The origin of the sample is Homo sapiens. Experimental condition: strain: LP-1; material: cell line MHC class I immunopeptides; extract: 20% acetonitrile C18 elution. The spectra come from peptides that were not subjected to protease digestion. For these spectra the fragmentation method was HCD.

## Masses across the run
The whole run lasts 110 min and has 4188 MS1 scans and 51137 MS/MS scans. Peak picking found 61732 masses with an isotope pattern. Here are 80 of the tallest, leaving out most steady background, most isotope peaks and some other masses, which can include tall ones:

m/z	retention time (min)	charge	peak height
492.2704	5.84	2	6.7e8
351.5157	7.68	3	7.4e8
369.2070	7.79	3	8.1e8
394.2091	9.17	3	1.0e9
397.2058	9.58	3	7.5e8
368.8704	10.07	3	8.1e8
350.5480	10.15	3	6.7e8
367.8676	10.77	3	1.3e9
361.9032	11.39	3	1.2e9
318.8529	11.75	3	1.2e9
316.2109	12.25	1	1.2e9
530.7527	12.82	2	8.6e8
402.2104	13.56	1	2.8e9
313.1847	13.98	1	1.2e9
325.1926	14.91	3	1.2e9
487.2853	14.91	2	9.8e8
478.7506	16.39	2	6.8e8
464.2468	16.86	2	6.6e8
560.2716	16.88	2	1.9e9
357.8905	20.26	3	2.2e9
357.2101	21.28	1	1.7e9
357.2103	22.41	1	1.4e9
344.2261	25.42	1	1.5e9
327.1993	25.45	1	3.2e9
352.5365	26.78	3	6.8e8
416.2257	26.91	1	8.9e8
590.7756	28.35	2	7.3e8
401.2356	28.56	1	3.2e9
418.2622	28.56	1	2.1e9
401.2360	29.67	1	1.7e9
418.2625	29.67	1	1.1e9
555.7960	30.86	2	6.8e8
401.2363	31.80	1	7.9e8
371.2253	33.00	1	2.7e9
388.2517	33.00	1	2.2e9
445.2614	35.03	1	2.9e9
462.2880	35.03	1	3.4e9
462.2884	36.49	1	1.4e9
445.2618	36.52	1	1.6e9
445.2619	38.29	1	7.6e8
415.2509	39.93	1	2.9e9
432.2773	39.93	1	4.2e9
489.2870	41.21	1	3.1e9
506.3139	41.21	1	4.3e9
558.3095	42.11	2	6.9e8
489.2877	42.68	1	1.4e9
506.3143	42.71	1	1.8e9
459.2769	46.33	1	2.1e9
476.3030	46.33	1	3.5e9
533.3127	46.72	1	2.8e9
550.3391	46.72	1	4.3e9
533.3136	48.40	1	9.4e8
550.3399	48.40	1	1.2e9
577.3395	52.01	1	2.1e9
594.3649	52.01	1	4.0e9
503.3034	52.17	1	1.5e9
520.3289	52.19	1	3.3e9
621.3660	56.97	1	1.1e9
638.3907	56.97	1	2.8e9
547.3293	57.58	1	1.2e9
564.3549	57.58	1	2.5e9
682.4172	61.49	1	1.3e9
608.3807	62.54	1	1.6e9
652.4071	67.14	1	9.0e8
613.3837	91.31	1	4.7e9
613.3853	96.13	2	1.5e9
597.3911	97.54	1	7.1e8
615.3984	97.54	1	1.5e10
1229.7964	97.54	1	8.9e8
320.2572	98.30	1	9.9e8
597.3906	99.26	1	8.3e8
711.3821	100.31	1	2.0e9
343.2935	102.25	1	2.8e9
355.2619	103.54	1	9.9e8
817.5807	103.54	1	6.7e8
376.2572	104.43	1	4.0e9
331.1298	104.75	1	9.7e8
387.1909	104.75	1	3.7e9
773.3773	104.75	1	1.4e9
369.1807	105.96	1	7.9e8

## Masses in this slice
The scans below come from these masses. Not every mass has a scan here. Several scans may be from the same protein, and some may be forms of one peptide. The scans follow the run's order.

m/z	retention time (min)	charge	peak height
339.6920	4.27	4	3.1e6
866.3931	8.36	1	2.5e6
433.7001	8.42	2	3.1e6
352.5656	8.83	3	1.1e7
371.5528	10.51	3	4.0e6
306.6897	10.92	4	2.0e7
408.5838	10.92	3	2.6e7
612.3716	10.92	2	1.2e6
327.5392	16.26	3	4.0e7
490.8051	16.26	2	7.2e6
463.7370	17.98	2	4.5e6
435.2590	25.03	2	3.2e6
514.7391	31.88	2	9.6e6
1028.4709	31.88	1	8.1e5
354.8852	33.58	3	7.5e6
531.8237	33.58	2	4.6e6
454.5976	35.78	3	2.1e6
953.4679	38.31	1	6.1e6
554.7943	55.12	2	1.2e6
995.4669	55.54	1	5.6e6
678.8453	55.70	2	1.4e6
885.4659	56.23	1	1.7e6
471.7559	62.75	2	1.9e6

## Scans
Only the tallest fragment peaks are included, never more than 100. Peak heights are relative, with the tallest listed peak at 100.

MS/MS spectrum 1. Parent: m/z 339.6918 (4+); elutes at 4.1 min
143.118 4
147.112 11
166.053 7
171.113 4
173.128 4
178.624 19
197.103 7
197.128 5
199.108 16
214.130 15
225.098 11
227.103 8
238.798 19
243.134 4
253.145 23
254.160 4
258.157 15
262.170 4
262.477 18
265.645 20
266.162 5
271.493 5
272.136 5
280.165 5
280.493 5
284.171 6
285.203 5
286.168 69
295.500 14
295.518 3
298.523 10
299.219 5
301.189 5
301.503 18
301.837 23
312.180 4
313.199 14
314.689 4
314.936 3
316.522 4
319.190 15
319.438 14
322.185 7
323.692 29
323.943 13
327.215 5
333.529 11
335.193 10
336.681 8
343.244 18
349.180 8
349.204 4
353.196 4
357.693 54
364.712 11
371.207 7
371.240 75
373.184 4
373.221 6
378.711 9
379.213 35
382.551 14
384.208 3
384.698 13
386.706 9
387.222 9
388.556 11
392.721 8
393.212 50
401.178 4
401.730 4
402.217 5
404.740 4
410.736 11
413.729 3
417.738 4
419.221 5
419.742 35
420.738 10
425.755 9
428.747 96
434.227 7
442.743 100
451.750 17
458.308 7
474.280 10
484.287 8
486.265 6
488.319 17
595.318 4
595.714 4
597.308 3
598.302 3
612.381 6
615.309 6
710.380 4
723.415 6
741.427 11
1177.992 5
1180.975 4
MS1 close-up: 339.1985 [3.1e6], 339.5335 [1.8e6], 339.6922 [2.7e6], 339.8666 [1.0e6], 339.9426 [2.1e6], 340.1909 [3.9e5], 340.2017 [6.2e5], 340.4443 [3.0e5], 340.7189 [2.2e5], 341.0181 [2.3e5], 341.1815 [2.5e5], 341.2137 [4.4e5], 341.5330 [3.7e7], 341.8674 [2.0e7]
Fragment matches: b3 371.24, y7^2 419.74, precursor-CH4SO^4 323.69, a3 343.24, b2 258.16, precursor-CH4SO^4 M+1 323.94, y6 741.43, y7-H2O^2 410.74, y1 147.11, precursor-H2O^4 335.19, y4 484.29, y3 371.21, y2 284.17, y6-H2O 723.42, y5 612.38, y2-H2O 266.16, y7^3 280.17, y3-H2O 353.20, b5-NH3 598.30
Top hit: RTLM[Oxidation]PEKLSHK
Estimated probability: 99%

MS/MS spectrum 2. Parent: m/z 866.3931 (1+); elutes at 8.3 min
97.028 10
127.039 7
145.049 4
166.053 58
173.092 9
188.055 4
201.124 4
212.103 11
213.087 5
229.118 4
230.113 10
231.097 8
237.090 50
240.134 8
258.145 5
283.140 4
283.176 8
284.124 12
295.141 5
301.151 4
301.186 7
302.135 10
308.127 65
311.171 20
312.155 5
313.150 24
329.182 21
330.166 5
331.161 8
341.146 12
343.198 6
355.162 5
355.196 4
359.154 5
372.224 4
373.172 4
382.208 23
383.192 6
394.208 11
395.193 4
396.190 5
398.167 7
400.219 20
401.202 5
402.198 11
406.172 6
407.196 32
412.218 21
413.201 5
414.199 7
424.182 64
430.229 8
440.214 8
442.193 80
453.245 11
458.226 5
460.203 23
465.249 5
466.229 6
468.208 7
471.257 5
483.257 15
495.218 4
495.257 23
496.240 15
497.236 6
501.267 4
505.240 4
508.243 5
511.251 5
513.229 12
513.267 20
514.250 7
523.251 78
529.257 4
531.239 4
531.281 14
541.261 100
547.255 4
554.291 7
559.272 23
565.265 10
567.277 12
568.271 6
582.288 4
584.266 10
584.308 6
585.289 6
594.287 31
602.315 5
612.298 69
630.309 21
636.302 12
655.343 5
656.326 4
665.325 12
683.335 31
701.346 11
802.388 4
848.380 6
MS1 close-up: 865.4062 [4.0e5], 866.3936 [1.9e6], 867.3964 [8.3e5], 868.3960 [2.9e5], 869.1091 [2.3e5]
Fragment matches: b6-H2O 541.26, b5-H2O 442.19, b7-H2O 612.30, y3 308.13, y1 166.05, y2 237.09, y4 407.20, b8-H2O 683.34, b5 460.20, b6 559.27, b7 630.31, internal AGTV 329.18, a6 531.28, y7 636.30, b4-H2O 341.15, b8 701.35, internal TAG-H2O 212.10, internal TAG 230.11, y6 565.27, b3 302.14, y2-CH4SO 173.09, internal GTV-H2O 240.13, a4 331.16, b2 231.10, y4-CH4SO 343.20, precursor-H2O 848.38, b4 359.15, a7 602.32, internal GTV 258.15, y5 508.24, y6-CH4SO 501.27, y6-H2O 547.26, internal TV 201.12, precursor-CH4SO 802.39
Top hit: ETAGTVAAM[Oxidation]
Estimated probability: 99%

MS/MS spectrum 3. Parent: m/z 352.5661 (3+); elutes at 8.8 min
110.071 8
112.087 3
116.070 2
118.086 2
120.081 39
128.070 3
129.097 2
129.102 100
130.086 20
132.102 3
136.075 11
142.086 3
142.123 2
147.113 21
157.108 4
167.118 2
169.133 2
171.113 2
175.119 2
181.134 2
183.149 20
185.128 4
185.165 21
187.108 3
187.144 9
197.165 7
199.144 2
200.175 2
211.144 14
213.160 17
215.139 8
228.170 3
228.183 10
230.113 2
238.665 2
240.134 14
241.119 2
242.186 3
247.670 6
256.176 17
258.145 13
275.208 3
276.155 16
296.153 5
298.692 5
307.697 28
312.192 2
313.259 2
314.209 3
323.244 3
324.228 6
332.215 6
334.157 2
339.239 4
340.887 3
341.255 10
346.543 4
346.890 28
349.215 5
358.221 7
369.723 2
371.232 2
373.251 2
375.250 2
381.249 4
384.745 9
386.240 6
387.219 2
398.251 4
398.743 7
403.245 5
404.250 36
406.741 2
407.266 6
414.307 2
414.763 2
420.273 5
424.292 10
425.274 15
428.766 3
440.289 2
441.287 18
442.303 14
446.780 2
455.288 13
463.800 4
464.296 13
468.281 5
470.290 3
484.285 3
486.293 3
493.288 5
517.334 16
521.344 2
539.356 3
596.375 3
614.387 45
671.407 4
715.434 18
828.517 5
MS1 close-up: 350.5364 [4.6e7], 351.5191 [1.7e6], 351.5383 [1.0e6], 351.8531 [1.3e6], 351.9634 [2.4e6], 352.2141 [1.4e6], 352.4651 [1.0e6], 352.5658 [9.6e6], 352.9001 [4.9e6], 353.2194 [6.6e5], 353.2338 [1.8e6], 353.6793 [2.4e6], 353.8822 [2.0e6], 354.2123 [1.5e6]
Fragment matches: y1-H2O 129.10, y5 614.39, y3 404.25, y5^2 307.70, precursor-NH3^3 346.89, internal VL-CO 185.17, y1 147.11, y1-NH3 130.09, y6 715.43, internal VL 213.16, y2 276.16, y4 517.33, b4-NH3 425.27, b4 442.30, b2-NH3 211.14, y8^2 464.30, b8^2 455.29, y2-H2O 258.15, b4-H2O 424.29, b3 341.26, internal LT-CO 187.14, internal LT 215.14, y6^2 358.22, b3-NH3 324.23, y3-H2O 386.24, internal PIKE 468.28, y6-H2O^2 349.22, y7 828.52, y5-H2O^2 298.69, internal PIK 339.24, b3-H2O 323.24, internal IK 242.19, internal VLT 314.21, y5-H2O 596.38, b5 539.36, b2 228.17, y7^2 414.76, y3-NH3 387.22, b5-H2O 521.34, b8-NH3^2 446.78, internal LTP 312.19, a3 313.26, a2 200.18, a4 414.31, internal TPIK 440.29
Top hit: KVLTPIKEK
Estimated probability: 99%

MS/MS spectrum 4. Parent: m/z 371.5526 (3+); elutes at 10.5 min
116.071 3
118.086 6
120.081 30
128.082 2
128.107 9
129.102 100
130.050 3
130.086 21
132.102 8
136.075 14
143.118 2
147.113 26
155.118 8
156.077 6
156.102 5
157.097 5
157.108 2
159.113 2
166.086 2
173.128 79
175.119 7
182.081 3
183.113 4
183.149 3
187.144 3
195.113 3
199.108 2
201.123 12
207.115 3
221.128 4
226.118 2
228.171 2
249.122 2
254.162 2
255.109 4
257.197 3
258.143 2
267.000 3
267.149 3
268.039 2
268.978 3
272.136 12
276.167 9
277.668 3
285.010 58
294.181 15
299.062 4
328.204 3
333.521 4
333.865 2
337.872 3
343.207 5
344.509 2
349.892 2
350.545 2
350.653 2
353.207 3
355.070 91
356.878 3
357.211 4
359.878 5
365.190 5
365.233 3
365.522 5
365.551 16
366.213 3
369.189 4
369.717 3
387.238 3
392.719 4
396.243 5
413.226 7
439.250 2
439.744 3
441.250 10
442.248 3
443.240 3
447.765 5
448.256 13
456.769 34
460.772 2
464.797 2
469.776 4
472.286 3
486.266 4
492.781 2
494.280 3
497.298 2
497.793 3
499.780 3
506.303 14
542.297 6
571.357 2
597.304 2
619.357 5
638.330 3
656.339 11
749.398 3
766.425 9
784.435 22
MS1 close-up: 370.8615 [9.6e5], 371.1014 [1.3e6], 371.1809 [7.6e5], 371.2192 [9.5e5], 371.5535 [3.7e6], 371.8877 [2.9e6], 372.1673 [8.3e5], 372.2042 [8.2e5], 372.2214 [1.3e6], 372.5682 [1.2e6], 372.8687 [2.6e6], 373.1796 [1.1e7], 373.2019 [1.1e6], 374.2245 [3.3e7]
Fragment matches: y1-H2O 129.10, a2 173.13, y7^2 456.77, F immonium 120.08, y1 147.11, y6 784.44, y1-NH3 130.09, precursor-H2O^3 365.55, y2 294.18, y8^2 506.30, y7-NH3^2 448.26, b2 201.12, y5 656.34, y3 441.25, y6-H2O 766.43, y4 542.30, y7-H2O^2 447.77, y3^2 221.13, b2-H2O 183.11, y6^2 392.72, y8-NH3^2 497.79, b5-NH3^2 277.67, y5-H2O 638.33, internal KKNT 472.29, y8^3 337.87, b5 571.36, y8-H2O^2 497.30
Top hit: TVKKNTFFK
Estimated probability: 99%

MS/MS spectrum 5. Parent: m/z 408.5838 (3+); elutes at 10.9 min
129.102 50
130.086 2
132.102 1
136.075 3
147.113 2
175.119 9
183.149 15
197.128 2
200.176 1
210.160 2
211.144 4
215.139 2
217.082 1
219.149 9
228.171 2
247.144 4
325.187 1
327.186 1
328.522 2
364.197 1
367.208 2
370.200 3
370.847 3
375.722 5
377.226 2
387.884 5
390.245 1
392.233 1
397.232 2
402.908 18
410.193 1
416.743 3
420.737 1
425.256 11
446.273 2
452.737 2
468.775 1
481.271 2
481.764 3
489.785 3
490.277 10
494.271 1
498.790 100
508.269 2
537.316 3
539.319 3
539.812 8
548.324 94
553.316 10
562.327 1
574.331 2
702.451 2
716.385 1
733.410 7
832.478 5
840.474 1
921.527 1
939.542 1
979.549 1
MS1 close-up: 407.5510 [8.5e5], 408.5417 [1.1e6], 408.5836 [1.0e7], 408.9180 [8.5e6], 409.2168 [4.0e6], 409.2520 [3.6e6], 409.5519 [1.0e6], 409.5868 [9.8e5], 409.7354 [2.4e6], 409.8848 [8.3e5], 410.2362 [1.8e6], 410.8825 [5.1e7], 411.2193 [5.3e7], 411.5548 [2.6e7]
Fragment matches: y8^2 498.79, y9^2 548.32, precursor-NH3^3 402.91, y7^2 425.26, y8-NH3^2 490.28, internal VF-CO 219.15, y1 175.12, y9-NH3^2 539.81, y6-NH3 733.41, y6^2 375.72, y7-NH3 832.48, internal VF 247.14, b2-NH3 211.14, y8-H2O^2 489.79, y9-H2O^2 539.32, y7-NH3^2 416.74, y4 537.32, b2-H2O 210.16, b2 228.17, y6-NH3^2 367.21, a2 200.18, y8-NH3 979.55, y3 390.25
Top hit: KVFVGRFKSR
Estimated probability: 99%

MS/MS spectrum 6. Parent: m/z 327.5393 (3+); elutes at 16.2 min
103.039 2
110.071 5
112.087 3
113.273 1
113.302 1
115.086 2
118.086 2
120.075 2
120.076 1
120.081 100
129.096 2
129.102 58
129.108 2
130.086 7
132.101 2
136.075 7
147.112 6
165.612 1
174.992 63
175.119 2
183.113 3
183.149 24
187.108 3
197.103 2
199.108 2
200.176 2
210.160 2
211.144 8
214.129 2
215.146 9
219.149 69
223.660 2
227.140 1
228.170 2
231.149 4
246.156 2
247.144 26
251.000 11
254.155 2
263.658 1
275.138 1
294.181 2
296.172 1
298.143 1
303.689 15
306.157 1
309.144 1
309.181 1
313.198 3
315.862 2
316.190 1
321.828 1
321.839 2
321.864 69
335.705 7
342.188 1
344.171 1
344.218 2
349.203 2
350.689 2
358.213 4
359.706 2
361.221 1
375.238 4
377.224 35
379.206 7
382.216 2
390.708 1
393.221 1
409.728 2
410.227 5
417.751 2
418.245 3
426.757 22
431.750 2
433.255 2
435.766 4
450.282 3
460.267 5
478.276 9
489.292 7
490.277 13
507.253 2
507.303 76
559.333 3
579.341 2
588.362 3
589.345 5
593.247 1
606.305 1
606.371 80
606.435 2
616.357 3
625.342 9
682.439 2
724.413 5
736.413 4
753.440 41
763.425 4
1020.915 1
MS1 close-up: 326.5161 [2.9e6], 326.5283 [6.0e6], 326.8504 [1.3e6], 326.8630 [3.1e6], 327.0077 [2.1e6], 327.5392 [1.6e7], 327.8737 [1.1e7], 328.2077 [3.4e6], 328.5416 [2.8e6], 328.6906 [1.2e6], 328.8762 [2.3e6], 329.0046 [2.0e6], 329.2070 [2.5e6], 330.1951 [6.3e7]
Against scan 5, the neutral mass is about 243.13 Da lighter. Shared peaks include scan 5's b2. Moved by the same mass, divided by the ion's charge: scan 5's y3 to 147.11 (y1 here), y4 to 294.18 (y2 here), y6^2 to 254.16 (y4^2 here), y7^2 to 303.69 (y5^2 here), y8^2 to 377.22 (y6^2 here).
Fragment matches: F immonium 120.08, y5 606.37, y4 507.30, internal VF-CO 219.15, precursor-NH3^3 321.86, y1-H2O 129.10, y6 753.44, y6^2 377.22, internal VF 247.14, y7^2 426.76, y5^2 303.69, y4-NH3 490.28, b2-NH3 211.14, b6-NH3^2 335.71, y4-H2O 489.29, y1-NH3 130.09, y1 147.11, internal FVGR 460.27, y5-NH3 589.35, b3-NH3 358.21, y6-NH3 736.41, b3 375.24, internal VGR 313.20, y7-NH3^2 418.25, y3 450.28, R-NH3 immonium 112.09, a2 200.18, y3-NH3 433.26, y2 294.18, b2 228.17, b7^2 417.75, b2-H2O 210.16, b6^2 344.22, internal GR 214.13, y4^2 254.16
Top hit: KVFVGRFK
Estimated probability: 99%

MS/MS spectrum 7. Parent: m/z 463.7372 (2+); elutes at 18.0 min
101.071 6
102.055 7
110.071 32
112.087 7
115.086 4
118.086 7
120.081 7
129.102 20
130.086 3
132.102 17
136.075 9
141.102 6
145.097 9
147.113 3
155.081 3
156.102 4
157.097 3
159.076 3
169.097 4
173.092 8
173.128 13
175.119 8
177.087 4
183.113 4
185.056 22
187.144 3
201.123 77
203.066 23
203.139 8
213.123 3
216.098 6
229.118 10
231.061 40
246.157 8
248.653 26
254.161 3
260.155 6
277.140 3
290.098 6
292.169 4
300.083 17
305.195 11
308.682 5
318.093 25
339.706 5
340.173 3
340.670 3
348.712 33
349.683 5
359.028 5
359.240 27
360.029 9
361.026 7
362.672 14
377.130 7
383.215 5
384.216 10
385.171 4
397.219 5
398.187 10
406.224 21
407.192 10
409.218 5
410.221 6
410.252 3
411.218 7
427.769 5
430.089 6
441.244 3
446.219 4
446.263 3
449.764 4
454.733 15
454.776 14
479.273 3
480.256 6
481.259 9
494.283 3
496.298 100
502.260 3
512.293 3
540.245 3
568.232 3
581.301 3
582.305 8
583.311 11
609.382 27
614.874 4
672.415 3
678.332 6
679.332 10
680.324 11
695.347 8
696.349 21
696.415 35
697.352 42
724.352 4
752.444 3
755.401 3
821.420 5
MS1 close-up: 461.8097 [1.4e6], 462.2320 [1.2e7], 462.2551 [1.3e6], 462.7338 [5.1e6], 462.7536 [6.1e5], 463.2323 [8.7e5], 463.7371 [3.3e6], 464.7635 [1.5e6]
Fragment matches: y4 496.30, internal SL 201.12, b2 231.06, y6 696.42, y6^2 348.71, H immonium 110.07, y5 609.38, y3 359.24, y4^2 248.65, b3 318.09, a2 203.07, y7^2 406.22, b3-H2O 300.08, y1 132.10, precursor-H2O^2 454.73, b6^2 362.67, internal SL-CO 173.13, y5^2 305.20, b7^2 398.19, y2 203.14, R-NH3 immonium 112.09, a3 290.10, y6-H2O^2 339.71, y7-H2O^2 397.22, internal SL-H2O 183.11, b5 568.23, y4-NH3 479.27, a5 540.25, internal SLHR 494.28
Top hit: DDSLHRAL
Estimated probability: 98%

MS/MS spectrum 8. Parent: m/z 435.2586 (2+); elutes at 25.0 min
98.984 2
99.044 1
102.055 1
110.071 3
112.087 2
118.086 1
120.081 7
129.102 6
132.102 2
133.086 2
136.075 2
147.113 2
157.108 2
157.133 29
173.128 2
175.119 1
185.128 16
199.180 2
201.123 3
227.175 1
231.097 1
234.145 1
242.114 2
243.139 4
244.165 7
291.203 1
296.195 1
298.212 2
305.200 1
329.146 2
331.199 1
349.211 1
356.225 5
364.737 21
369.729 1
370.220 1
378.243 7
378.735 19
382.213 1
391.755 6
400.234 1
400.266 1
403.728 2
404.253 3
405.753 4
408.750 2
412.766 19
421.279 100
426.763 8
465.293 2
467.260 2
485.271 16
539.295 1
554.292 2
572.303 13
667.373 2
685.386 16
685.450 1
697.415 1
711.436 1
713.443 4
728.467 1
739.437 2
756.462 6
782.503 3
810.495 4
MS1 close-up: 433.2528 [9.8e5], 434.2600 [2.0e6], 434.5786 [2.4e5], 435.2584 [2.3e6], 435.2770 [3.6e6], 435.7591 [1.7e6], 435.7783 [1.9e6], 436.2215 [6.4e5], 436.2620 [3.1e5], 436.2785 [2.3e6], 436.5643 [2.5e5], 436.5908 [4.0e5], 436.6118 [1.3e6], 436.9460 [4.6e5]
Fragment matches: a2 157.13, b2 185.13, y5 485.27, y7 685.39, y6 572.30, y2 244.17, y1-H2O 129.10, y5^2 243.14, y7-H2O 667.37, b3 298.21, y5-H2O 467.26, y6-H2O 554.29, y1 147.11, internal SPG 242.11, internal SPGS 329.15, y3 331.20
Top hit: ALLSPGSPK
Estimated probability: 99%

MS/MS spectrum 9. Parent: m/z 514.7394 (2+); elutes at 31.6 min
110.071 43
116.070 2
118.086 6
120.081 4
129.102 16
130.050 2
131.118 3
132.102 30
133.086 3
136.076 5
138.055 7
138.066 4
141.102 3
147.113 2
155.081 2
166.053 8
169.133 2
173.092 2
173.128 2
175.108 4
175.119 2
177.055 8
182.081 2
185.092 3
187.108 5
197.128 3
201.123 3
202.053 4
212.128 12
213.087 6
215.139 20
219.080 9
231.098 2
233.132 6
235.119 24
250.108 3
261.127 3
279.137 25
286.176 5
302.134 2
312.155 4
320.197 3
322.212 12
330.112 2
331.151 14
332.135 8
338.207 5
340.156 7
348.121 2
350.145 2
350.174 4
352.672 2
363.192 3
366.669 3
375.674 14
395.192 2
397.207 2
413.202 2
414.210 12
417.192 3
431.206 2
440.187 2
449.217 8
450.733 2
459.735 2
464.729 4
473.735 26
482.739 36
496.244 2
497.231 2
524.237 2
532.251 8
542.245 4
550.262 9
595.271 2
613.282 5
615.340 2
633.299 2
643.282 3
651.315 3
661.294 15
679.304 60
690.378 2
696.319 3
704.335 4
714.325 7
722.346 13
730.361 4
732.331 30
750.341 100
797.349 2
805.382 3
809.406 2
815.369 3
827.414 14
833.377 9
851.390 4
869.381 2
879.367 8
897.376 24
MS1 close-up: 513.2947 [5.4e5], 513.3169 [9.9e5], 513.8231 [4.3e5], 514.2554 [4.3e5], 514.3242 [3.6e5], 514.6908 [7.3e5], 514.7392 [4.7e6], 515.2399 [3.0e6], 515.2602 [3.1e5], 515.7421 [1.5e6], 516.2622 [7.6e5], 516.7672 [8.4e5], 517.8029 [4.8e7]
Fragment matches: b7 750.34, b6 679.30, H immonium 110.07, precursor-CH4SO^2 482.74, y1 132.10, b7-H2O 732.33, y2 279.14, b2 235.12, b8 897.38, y2-CH4SO 215.14, b6-H2O 661.29, b7^2 375.67, y8-CH4SO 827.41, b6-H2O^2 331.15, a7 722.35, b5 550.26, b8-CH4SO 833.38, internal AM[Oxidation] 219.08, b3-H2O 332.14, b4 449.22, b8-H2O 879.37, b5-H2O 532.25, b6^2 340.16, internal PD 213.09, internal PDVTEA 613.28, y3-CH4SO 286.18, internal PDV 312.16, internal PDVTE 542.25, y3 350.17, y7-CH4SO 730.36, y2-H2O 261.13, internal VT 201.12, internal PD-CO 185.09, b7-H2O^2 366.67, internal VT-CO 173.13, internal PDVT 413.20, b3 350.15, b8-H2O^2 440.19, internal EAM[Oxidation]-H2O 330.11, internal TE 231.10, a8 869.38, internal TEA 302.13, b4-H2O 431.21, internal EAM[Oxidation] 348.12
Top hit: HPDVTEAM[Oxidation]L
Estimated probability: 99%

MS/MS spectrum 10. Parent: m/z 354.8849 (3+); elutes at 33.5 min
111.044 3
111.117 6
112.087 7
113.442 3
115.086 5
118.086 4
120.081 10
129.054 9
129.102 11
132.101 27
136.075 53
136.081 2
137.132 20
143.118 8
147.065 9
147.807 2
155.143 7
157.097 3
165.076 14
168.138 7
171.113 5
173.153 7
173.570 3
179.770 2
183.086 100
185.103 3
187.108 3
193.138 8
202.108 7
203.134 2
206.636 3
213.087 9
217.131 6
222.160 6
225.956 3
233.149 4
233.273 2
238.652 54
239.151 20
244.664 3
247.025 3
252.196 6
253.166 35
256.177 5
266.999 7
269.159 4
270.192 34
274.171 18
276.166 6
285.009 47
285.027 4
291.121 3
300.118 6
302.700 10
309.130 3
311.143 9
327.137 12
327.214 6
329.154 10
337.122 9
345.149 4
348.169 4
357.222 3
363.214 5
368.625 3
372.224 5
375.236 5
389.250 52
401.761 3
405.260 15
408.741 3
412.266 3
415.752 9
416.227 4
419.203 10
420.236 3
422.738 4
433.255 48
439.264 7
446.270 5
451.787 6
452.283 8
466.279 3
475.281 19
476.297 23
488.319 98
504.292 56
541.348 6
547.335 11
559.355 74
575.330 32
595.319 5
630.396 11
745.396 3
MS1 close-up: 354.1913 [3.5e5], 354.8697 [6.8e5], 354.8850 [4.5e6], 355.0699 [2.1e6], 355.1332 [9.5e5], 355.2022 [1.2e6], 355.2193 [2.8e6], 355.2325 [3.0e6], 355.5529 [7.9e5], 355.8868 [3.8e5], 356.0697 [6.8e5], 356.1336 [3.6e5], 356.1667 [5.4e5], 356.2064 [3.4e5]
Fragment matches: y4 488.32, y5 559.36, b4 504.29, Y immonium 136.08, y3 389.25, b3 433.26, b2-NH3 253.17, b2 270.19, b5 575.33, y1 132.10, a4 476.30, y8^2 475.28, a3 405.26, y6 630.40, a5 547.34, b7^2 415.75, internal AV-CO 143.12, R-NH3 immonium 112.09, internal AVR 327.21, y5-H2O 541.35, b3^2 217.13, internal VR 256.18, y3-NH3 372.22, internal AV 171.11, b3-NH3 416.23, y2 233.15, b8^2 466.28, internal VRT 357.22, y4^2 244.66
Top hit: LRYAAVRTL
Estimated probability: 99%

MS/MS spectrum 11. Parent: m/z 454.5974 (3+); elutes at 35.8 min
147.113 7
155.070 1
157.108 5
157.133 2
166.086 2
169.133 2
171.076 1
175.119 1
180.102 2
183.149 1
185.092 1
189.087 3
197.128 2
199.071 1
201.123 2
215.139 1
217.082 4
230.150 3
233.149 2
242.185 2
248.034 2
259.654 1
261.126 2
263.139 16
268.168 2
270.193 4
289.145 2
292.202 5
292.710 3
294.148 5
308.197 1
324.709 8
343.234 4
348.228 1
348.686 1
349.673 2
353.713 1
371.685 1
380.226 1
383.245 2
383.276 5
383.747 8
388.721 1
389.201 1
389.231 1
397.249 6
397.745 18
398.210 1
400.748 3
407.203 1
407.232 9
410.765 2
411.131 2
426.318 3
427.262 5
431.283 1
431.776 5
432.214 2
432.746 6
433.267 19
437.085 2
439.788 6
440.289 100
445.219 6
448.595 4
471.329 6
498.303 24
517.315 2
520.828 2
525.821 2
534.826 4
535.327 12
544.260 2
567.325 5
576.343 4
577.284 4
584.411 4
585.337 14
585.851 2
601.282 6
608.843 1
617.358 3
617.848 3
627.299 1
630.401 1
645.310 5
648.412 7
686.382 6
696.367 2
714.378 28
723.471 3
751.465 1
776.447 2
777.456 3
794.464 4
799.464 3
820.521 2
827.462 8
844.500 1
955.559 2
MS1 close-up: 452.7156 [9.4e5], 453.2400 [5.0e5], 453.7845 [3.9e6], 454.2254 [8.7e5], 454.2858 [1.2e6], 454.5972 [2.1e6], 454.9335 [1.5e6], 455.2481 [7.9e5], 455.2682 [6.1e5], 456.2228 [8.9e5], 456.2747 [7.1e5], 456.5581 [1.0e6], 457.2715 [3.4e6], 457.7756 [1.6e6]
Fragment matches: b6 714.38, b4 498.30, precursor-CH4SO^3 433.27, b5 585.34, y4 535.33, y3 407.23, b7 827.46, y5^2 324.71, y5 648.41, y1 147.11, y7^2 432.75, a6 686.38, y4-CH4SO 471.33, y2 294.15, b3 383.28, b5-H2O 567.33, y3-CH4SO 343.23, b9^2 534.83, y5-CH4SO 584.41, precursor-H2O^3 448.60, b2 270.19, y7-CH4SO^2 400.75, y6 777.46, y2-CH4SO 230.15, a7 799.46, y5-CH4SO^2 292.71, b8 955.56, y4^2 268.17, y4-H2O 517.32, b9-H2O^2 525.82, b6-H2O 696.37, y6-H2O^2 380.23, y4-NH3^2 259.65, y6^2 389.23, b6-H2O^2 348.69
Top hit: RLLDSEIKIM[Oxidation]K
Estimated probability: 99%

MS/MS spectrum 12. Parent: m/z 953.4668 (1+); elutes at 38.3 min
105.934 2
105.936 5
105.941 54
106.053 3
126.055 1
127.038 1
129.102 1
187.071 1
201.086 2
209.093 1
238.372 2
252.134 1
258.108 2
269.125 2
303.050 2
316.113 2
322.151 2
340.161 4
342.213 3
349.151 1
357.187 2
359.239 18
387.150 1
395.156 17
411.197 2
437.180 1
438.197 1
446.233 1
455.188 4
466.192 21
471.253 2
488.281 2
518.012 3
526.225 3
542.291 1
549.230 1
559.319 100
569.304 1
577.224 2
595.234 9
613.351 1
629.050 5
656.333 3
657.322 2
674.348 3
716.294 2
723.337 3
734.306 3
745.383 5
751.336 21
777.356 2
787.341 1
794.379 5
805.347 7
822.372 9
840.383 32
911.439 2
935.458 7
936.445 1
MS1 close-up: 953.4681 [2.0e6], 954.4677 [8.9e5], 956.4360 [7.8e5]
Fragment matches: y5 559.32, b7 751.34, b5 466.19, y3 359.24, b4 395.16, b6 595.23, b8 822.37, b8-NH3 805.35, precursor-H2O 935.46, a8 794.38, y7 745.38, a7 723.34, b7-NH3 734.31, y6-H2O 656.33, y6 674.35, y4-NH3 471.25, y4 488.28, b6-H2O 577.22, y6-NH3 657.32, internal ADA 258.11, internal DAE 316.11, internal AE 201.09, internal AER 357.19, internal ADAE 387.15, a5 438.20, internal AD 187.07, y5-NH3 542.29, b2 209.09, precursor-NH3 936.45, a3 252.13
Top hit: [Gln->pyro-Glu]-QPADAERAL
Estimated probability: 99%

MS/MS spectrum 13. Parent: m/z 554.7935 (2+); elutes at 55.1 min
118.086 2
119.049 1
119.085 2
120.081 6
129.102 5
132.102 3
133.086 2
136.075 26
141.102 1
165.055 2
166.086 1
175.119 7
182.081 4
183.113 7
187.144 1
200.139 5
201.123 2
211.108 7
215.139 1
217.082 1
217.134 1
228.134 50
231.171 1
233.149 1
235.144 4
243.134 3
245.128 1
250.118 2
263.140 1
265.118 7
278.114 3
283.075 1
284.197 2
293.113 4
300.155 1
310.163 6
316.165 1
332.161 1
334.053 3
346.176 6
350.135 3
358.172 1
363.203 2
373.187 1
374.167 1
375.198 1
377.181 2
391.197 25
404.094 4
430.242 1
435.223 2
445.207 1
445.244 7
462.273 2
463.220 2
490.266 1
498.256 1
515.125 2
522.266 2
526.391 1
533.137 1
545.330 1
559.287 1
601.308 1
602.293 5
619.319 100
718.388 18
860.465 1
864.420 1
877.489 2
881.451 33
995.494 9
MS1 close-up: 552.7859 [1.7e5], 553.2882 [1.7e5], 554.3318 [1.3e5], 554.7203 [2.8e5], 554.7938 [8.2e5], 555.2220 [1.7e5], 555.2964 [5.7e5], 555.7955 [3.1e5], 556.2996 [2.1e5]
Fragment matches: y5 619.32, b2 228.13, y7 881.45, Y immonium 136.08, b3 391.20, y6 718.39, y8 995.49, b2-NH3 211.11, y1 175.12, F immonium 120.08, y5^2 310.16, a2 200.14, y5-NH3 602.29, internal YV-CO 235.14, internal NY 278.11, internal NYV 377.18, y4 522.27, internal NY-CO 250.12, a4 462.27, a3 363.20, internal PFA 316.17, y7-NH3 864.42, internal PF-CO 217.13, internal PF 245.13, internal PFAE 445.21, b3-H2O 373.19, y5-H2O 601.31, b3-NH3 374.17, b4 490.27, internal YV 263.14, y3 375.20, y3-NH3 358.17
Top hit: LNYVPFAER
Estimated probability: 99%

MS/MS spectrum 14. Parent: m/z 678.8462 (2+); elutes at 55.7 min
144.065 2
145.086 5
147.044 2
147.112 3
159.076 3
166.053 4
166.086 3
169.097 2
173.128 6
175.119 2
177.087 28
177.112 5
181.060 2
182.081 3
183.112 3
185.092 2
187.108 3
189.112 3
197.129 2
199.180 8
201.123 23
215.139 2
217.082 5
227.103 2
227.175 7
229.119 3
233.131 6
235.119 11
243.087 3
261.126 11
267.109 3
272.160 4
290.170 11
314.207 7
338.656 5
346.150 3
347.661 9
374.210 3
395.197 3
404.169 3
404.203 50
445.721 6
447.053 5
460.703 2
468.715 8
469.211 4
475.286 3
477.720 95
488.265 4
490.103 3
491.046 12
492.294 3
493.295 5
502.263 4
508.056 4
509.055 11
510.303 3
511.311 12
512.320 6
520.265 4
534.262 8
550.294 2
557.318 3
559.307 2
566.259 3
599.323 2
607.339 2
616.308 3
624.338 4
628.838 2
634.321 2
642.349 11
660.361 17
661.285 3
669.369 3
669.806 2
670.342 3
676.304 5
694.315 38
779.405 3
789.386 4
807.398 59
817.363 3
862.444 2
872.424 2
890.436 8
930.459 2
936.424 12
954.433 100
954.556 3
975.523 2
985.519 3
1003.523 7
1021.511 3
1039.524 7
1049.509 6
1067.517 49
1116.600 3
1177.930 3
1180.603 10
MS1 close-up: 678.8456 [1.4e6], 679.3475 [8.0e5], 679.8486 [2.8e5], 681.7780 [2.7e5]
Fragment matches: b8 954.43, b8^2 477.72, b7 807.40, b7^2 404.20, b9 1067.52, b6 694.32, y2 177.09, internal LS 201.12, b8-H2O 936.42, b2 235.12, y3 290.17, internal LM[Oxidation] 261.13, b10 1180.60, b6^2 347.66, b9^2 534.26, internal IL-CO 199.18, b8-H2O^2 468.72, b8-CH4SO 890.44, b9-CH4SO 1003.52, a9 1039.52, internal ILS 314.21, internal IL 227.18, internal LM[Oxidation]-CO 233.13, b9-H2O 1049.51, internal LS-CO 173.13, b6-H2O 676.30, b6-H2O^2 338.66, b8-NH3^2 469.21, b7-H2O 789.39, y3-H2O 272.16, a7 779.41, y2-H2O 159.08, b7-H2O^2 395.20, b5 566.26, internal LM[Oxidation]I 374.21, b3-H2O 346.15, b10-CH4SO 1116.60, internal PETTQL 670.34, internal LS-H2O 183.11, b11^2 634.32, internal PE 227.10, y9-H2O 975.52, y5 550.29
Top hit: HPETTQLM[Oxidation]ILSA
Estimated probability: 99%

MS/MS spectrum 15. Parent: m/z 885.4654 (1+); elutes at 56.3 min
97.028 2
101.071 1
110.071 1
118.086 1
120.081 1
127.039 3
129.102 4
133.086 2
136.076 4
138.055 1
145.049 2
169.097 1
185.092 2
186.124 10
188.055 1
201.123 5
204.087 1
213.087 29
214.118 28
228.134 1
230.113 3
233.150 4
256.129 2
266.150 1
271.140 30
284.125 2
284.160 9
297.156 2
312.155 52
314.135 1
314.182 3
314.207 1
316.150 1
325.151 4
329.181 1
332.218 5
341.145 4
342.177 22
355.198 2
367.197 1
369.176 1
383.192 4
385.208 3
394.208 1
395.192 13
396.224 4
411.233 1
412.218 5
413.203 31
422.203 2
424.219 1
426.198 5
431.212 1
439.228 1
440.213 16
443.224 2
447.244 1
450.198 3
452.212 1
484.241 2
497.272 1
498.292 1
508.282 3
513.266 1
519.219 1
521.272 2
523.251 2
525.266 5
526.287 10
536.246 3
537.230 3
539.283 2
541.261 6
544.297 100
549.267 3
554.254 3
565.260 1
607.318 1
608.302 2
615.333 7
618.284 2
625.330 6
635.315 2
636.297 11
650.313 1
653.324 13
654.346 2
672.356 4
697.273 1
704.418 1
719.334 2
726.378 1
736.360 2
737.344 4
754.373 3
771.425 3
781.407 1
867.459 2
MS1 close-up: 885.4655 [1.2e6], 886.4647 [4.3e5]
Fragment matches: y5 544.30, internal PDV 312.16, internal PDVT 413.20, b3 271.14, internal PD 213.09, b2 214.12, b4 342.18, b7 653.32, b7-NH3 636.30, y5-H2O 526.29, a2 186.12, y6 615.33, a7 625.33, y3 332.22, internal VT 201.12, internal GAPD 341.15, internal APDV 383.19, y2 233.15, y7 672.36, b8-NH3 737.34, b4-NH3 325.15, a4 314.18, b6 554.25, b8 754.37, b6-NH3 537.23, y8 771.43, b6-H2O 536.25, b7-H2O 635.32, internal APD 284.13, b5-NH3 422.20, b8-H2O 736.36, y7-H2O 654.35, internal PD-CO 185.09, precursor-H2O 867.46, a8 726.38, b5 439.23, a5 411.23, internal DVT 316.15, internal VGA 228.13, y3-H2O 314.21, y4 447.24, internal AP 169.10
Top hit: NVGAPDVTL
Estimated probability: 99%

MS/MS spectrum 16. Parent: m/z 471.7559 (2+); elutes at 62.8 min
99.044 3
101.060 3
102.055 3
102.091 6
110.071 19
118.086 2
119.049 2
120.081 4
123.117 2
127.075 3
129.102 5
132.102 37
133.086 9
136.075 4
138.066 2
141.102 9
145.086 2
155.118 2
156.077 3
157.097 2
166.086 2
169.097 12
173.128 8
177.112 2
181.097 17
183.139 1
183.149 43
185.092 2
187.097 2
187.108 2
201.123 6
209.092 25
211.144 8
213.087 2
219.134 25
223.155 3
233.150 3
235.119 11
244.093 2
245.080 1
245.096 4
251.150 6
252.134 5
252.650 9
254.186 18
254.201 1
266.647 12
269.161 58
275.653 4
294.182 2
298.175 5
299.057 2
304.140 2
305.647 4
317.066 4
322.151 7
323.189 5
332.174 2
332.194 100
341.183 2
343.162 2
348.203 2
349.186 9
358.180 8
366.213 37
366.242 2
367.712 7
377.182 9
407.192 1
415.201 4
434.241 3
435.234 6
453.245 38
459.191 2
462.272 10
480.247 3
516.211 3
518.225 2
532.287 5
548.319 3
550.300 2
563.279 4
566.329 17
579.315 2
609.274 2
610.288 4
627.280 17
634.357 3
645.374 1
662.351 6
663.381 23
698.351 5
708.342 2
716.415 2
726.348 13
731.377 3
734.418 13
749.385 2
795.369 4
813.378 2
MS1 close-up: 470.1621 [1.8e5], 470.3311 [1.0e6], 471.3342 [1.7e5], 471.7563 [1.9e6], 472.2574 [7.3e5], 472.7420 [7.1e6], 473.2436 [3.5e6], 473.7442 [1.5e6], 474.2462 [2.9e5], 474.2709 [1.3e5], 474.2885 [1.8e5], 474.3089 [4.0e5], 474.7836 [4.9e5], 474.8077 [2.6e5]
Fragment matches: y6^2 332.19, y2 269.16, internal PI-CO 183.15, y4 453.25, y3 366.21, y1 132.10, b2 209.09, y6 663.38, H immonium 110.07, y5 566.33, a2 181.10, y7 734.42, internal PA 169.10, internal PH 235.12, internal PA-CO 141.10, b4 377.18, a4 349.19, internal IS-CO 173.13, internal PI 211.14, y7^2 367.71, internal SPH 322.15, y2-H2O 251.15, internal IS 201.12, y4-H2O 435.23, internal PIS 298.18, internal PISPH 532.29, y6-H2O^2 323.19, a3 252.13, y5-H2O 548.32, y3-H2O 348.20, internal SPH-H2O 304.14, internal SP 185.09, internal SP-CO 157.10, y6-H2O 645.37
Top hit: [Gln->pyro-Glu]-QPAPISPHL
Estimated probability: 99%

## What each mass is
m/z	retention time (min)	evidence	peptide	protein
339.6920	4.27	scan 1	RTLM[Oxidation]PEKLSHK	MRPS7
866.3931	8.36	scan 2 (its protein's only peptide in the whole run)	ETAGTVAAM[Oxidation]	TRUB1 (rests on one peptide)
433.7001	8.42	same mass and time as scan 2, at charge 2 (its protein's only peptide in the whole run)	ETAGTVAAM[Oxidation]	TRUB1 (rests on one peptide)
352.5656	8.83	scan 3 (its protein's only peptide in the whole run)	KVLTPIKEK	CEP120 (rests on one peptide)
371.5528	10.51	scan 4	TVKKNTFFK	FXR1
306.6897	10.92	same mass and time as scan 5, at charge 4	KVFVGRFKSR	PABPC1 (or a close relative)
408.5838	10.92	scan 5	KVFVGRFKSR	PABPC1 (or a close relative)
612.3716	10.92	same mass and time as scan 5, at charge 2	KVFVGRFKSR	PABPC1 (or a close relative)
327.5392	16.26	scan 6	KVFVGRFK	PABPC1 (or a close relative)
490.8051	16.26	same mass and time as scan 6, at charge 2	KVFVGRFK	PABPC1 (or a close relative)
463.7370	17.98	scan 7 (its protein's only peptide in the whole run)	DDSLHRAL	PARD6A (rests on one peptide)
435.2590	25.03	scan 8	ALLSPGSPK	AKIRIN1
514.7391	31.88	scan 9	HPDVTEAM[Oxidation]L	PABPC1 (or a close relative)
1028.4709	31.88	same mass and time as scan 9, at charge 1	HPDVTEAM[Oxidation]L	PABPC1 (or a close relative)
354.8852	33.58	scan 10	LRYAAVRTL	COPG1 (or a close relative)
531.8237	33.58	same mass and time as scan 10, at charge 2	LRYAAVRTL	COPG1 (or a close relative)
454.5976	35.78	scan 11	RLLDSEIKIM[Oxidation]K	PSMC3
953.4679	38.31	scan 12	[Gln->pyro-Glu]-QPADAERAL	PABPC1 (or a close relative)
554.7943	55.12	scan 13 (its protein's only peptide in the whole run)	LNYVPFAER	MON2 (rests on one peptide)
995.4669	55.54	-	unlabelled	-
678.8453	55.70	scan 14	HPETTQLM[Oxidation]ILSA	FXR1
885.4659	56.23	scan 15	NVGAPDVTL	AHNAK
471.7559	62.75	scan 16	[Gln->pyro-Glu]-QPAPISPHL	CALCOCO1

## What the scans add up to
- Scans 4 and 14: 2 peptides of RNA-binding protein FXR1 (FXR1, P51114). These scans cover residues 120-128 and 162-173 of its 621 residues.
- Scans 5, 6, 9 and 12: 4 peptides of Polyadenylate-binding protein 1 (PABPC1, P11940). These scans cover residues 19-27, 61-69 and 167-176 of its 636 residues. Each could also come from a close relative.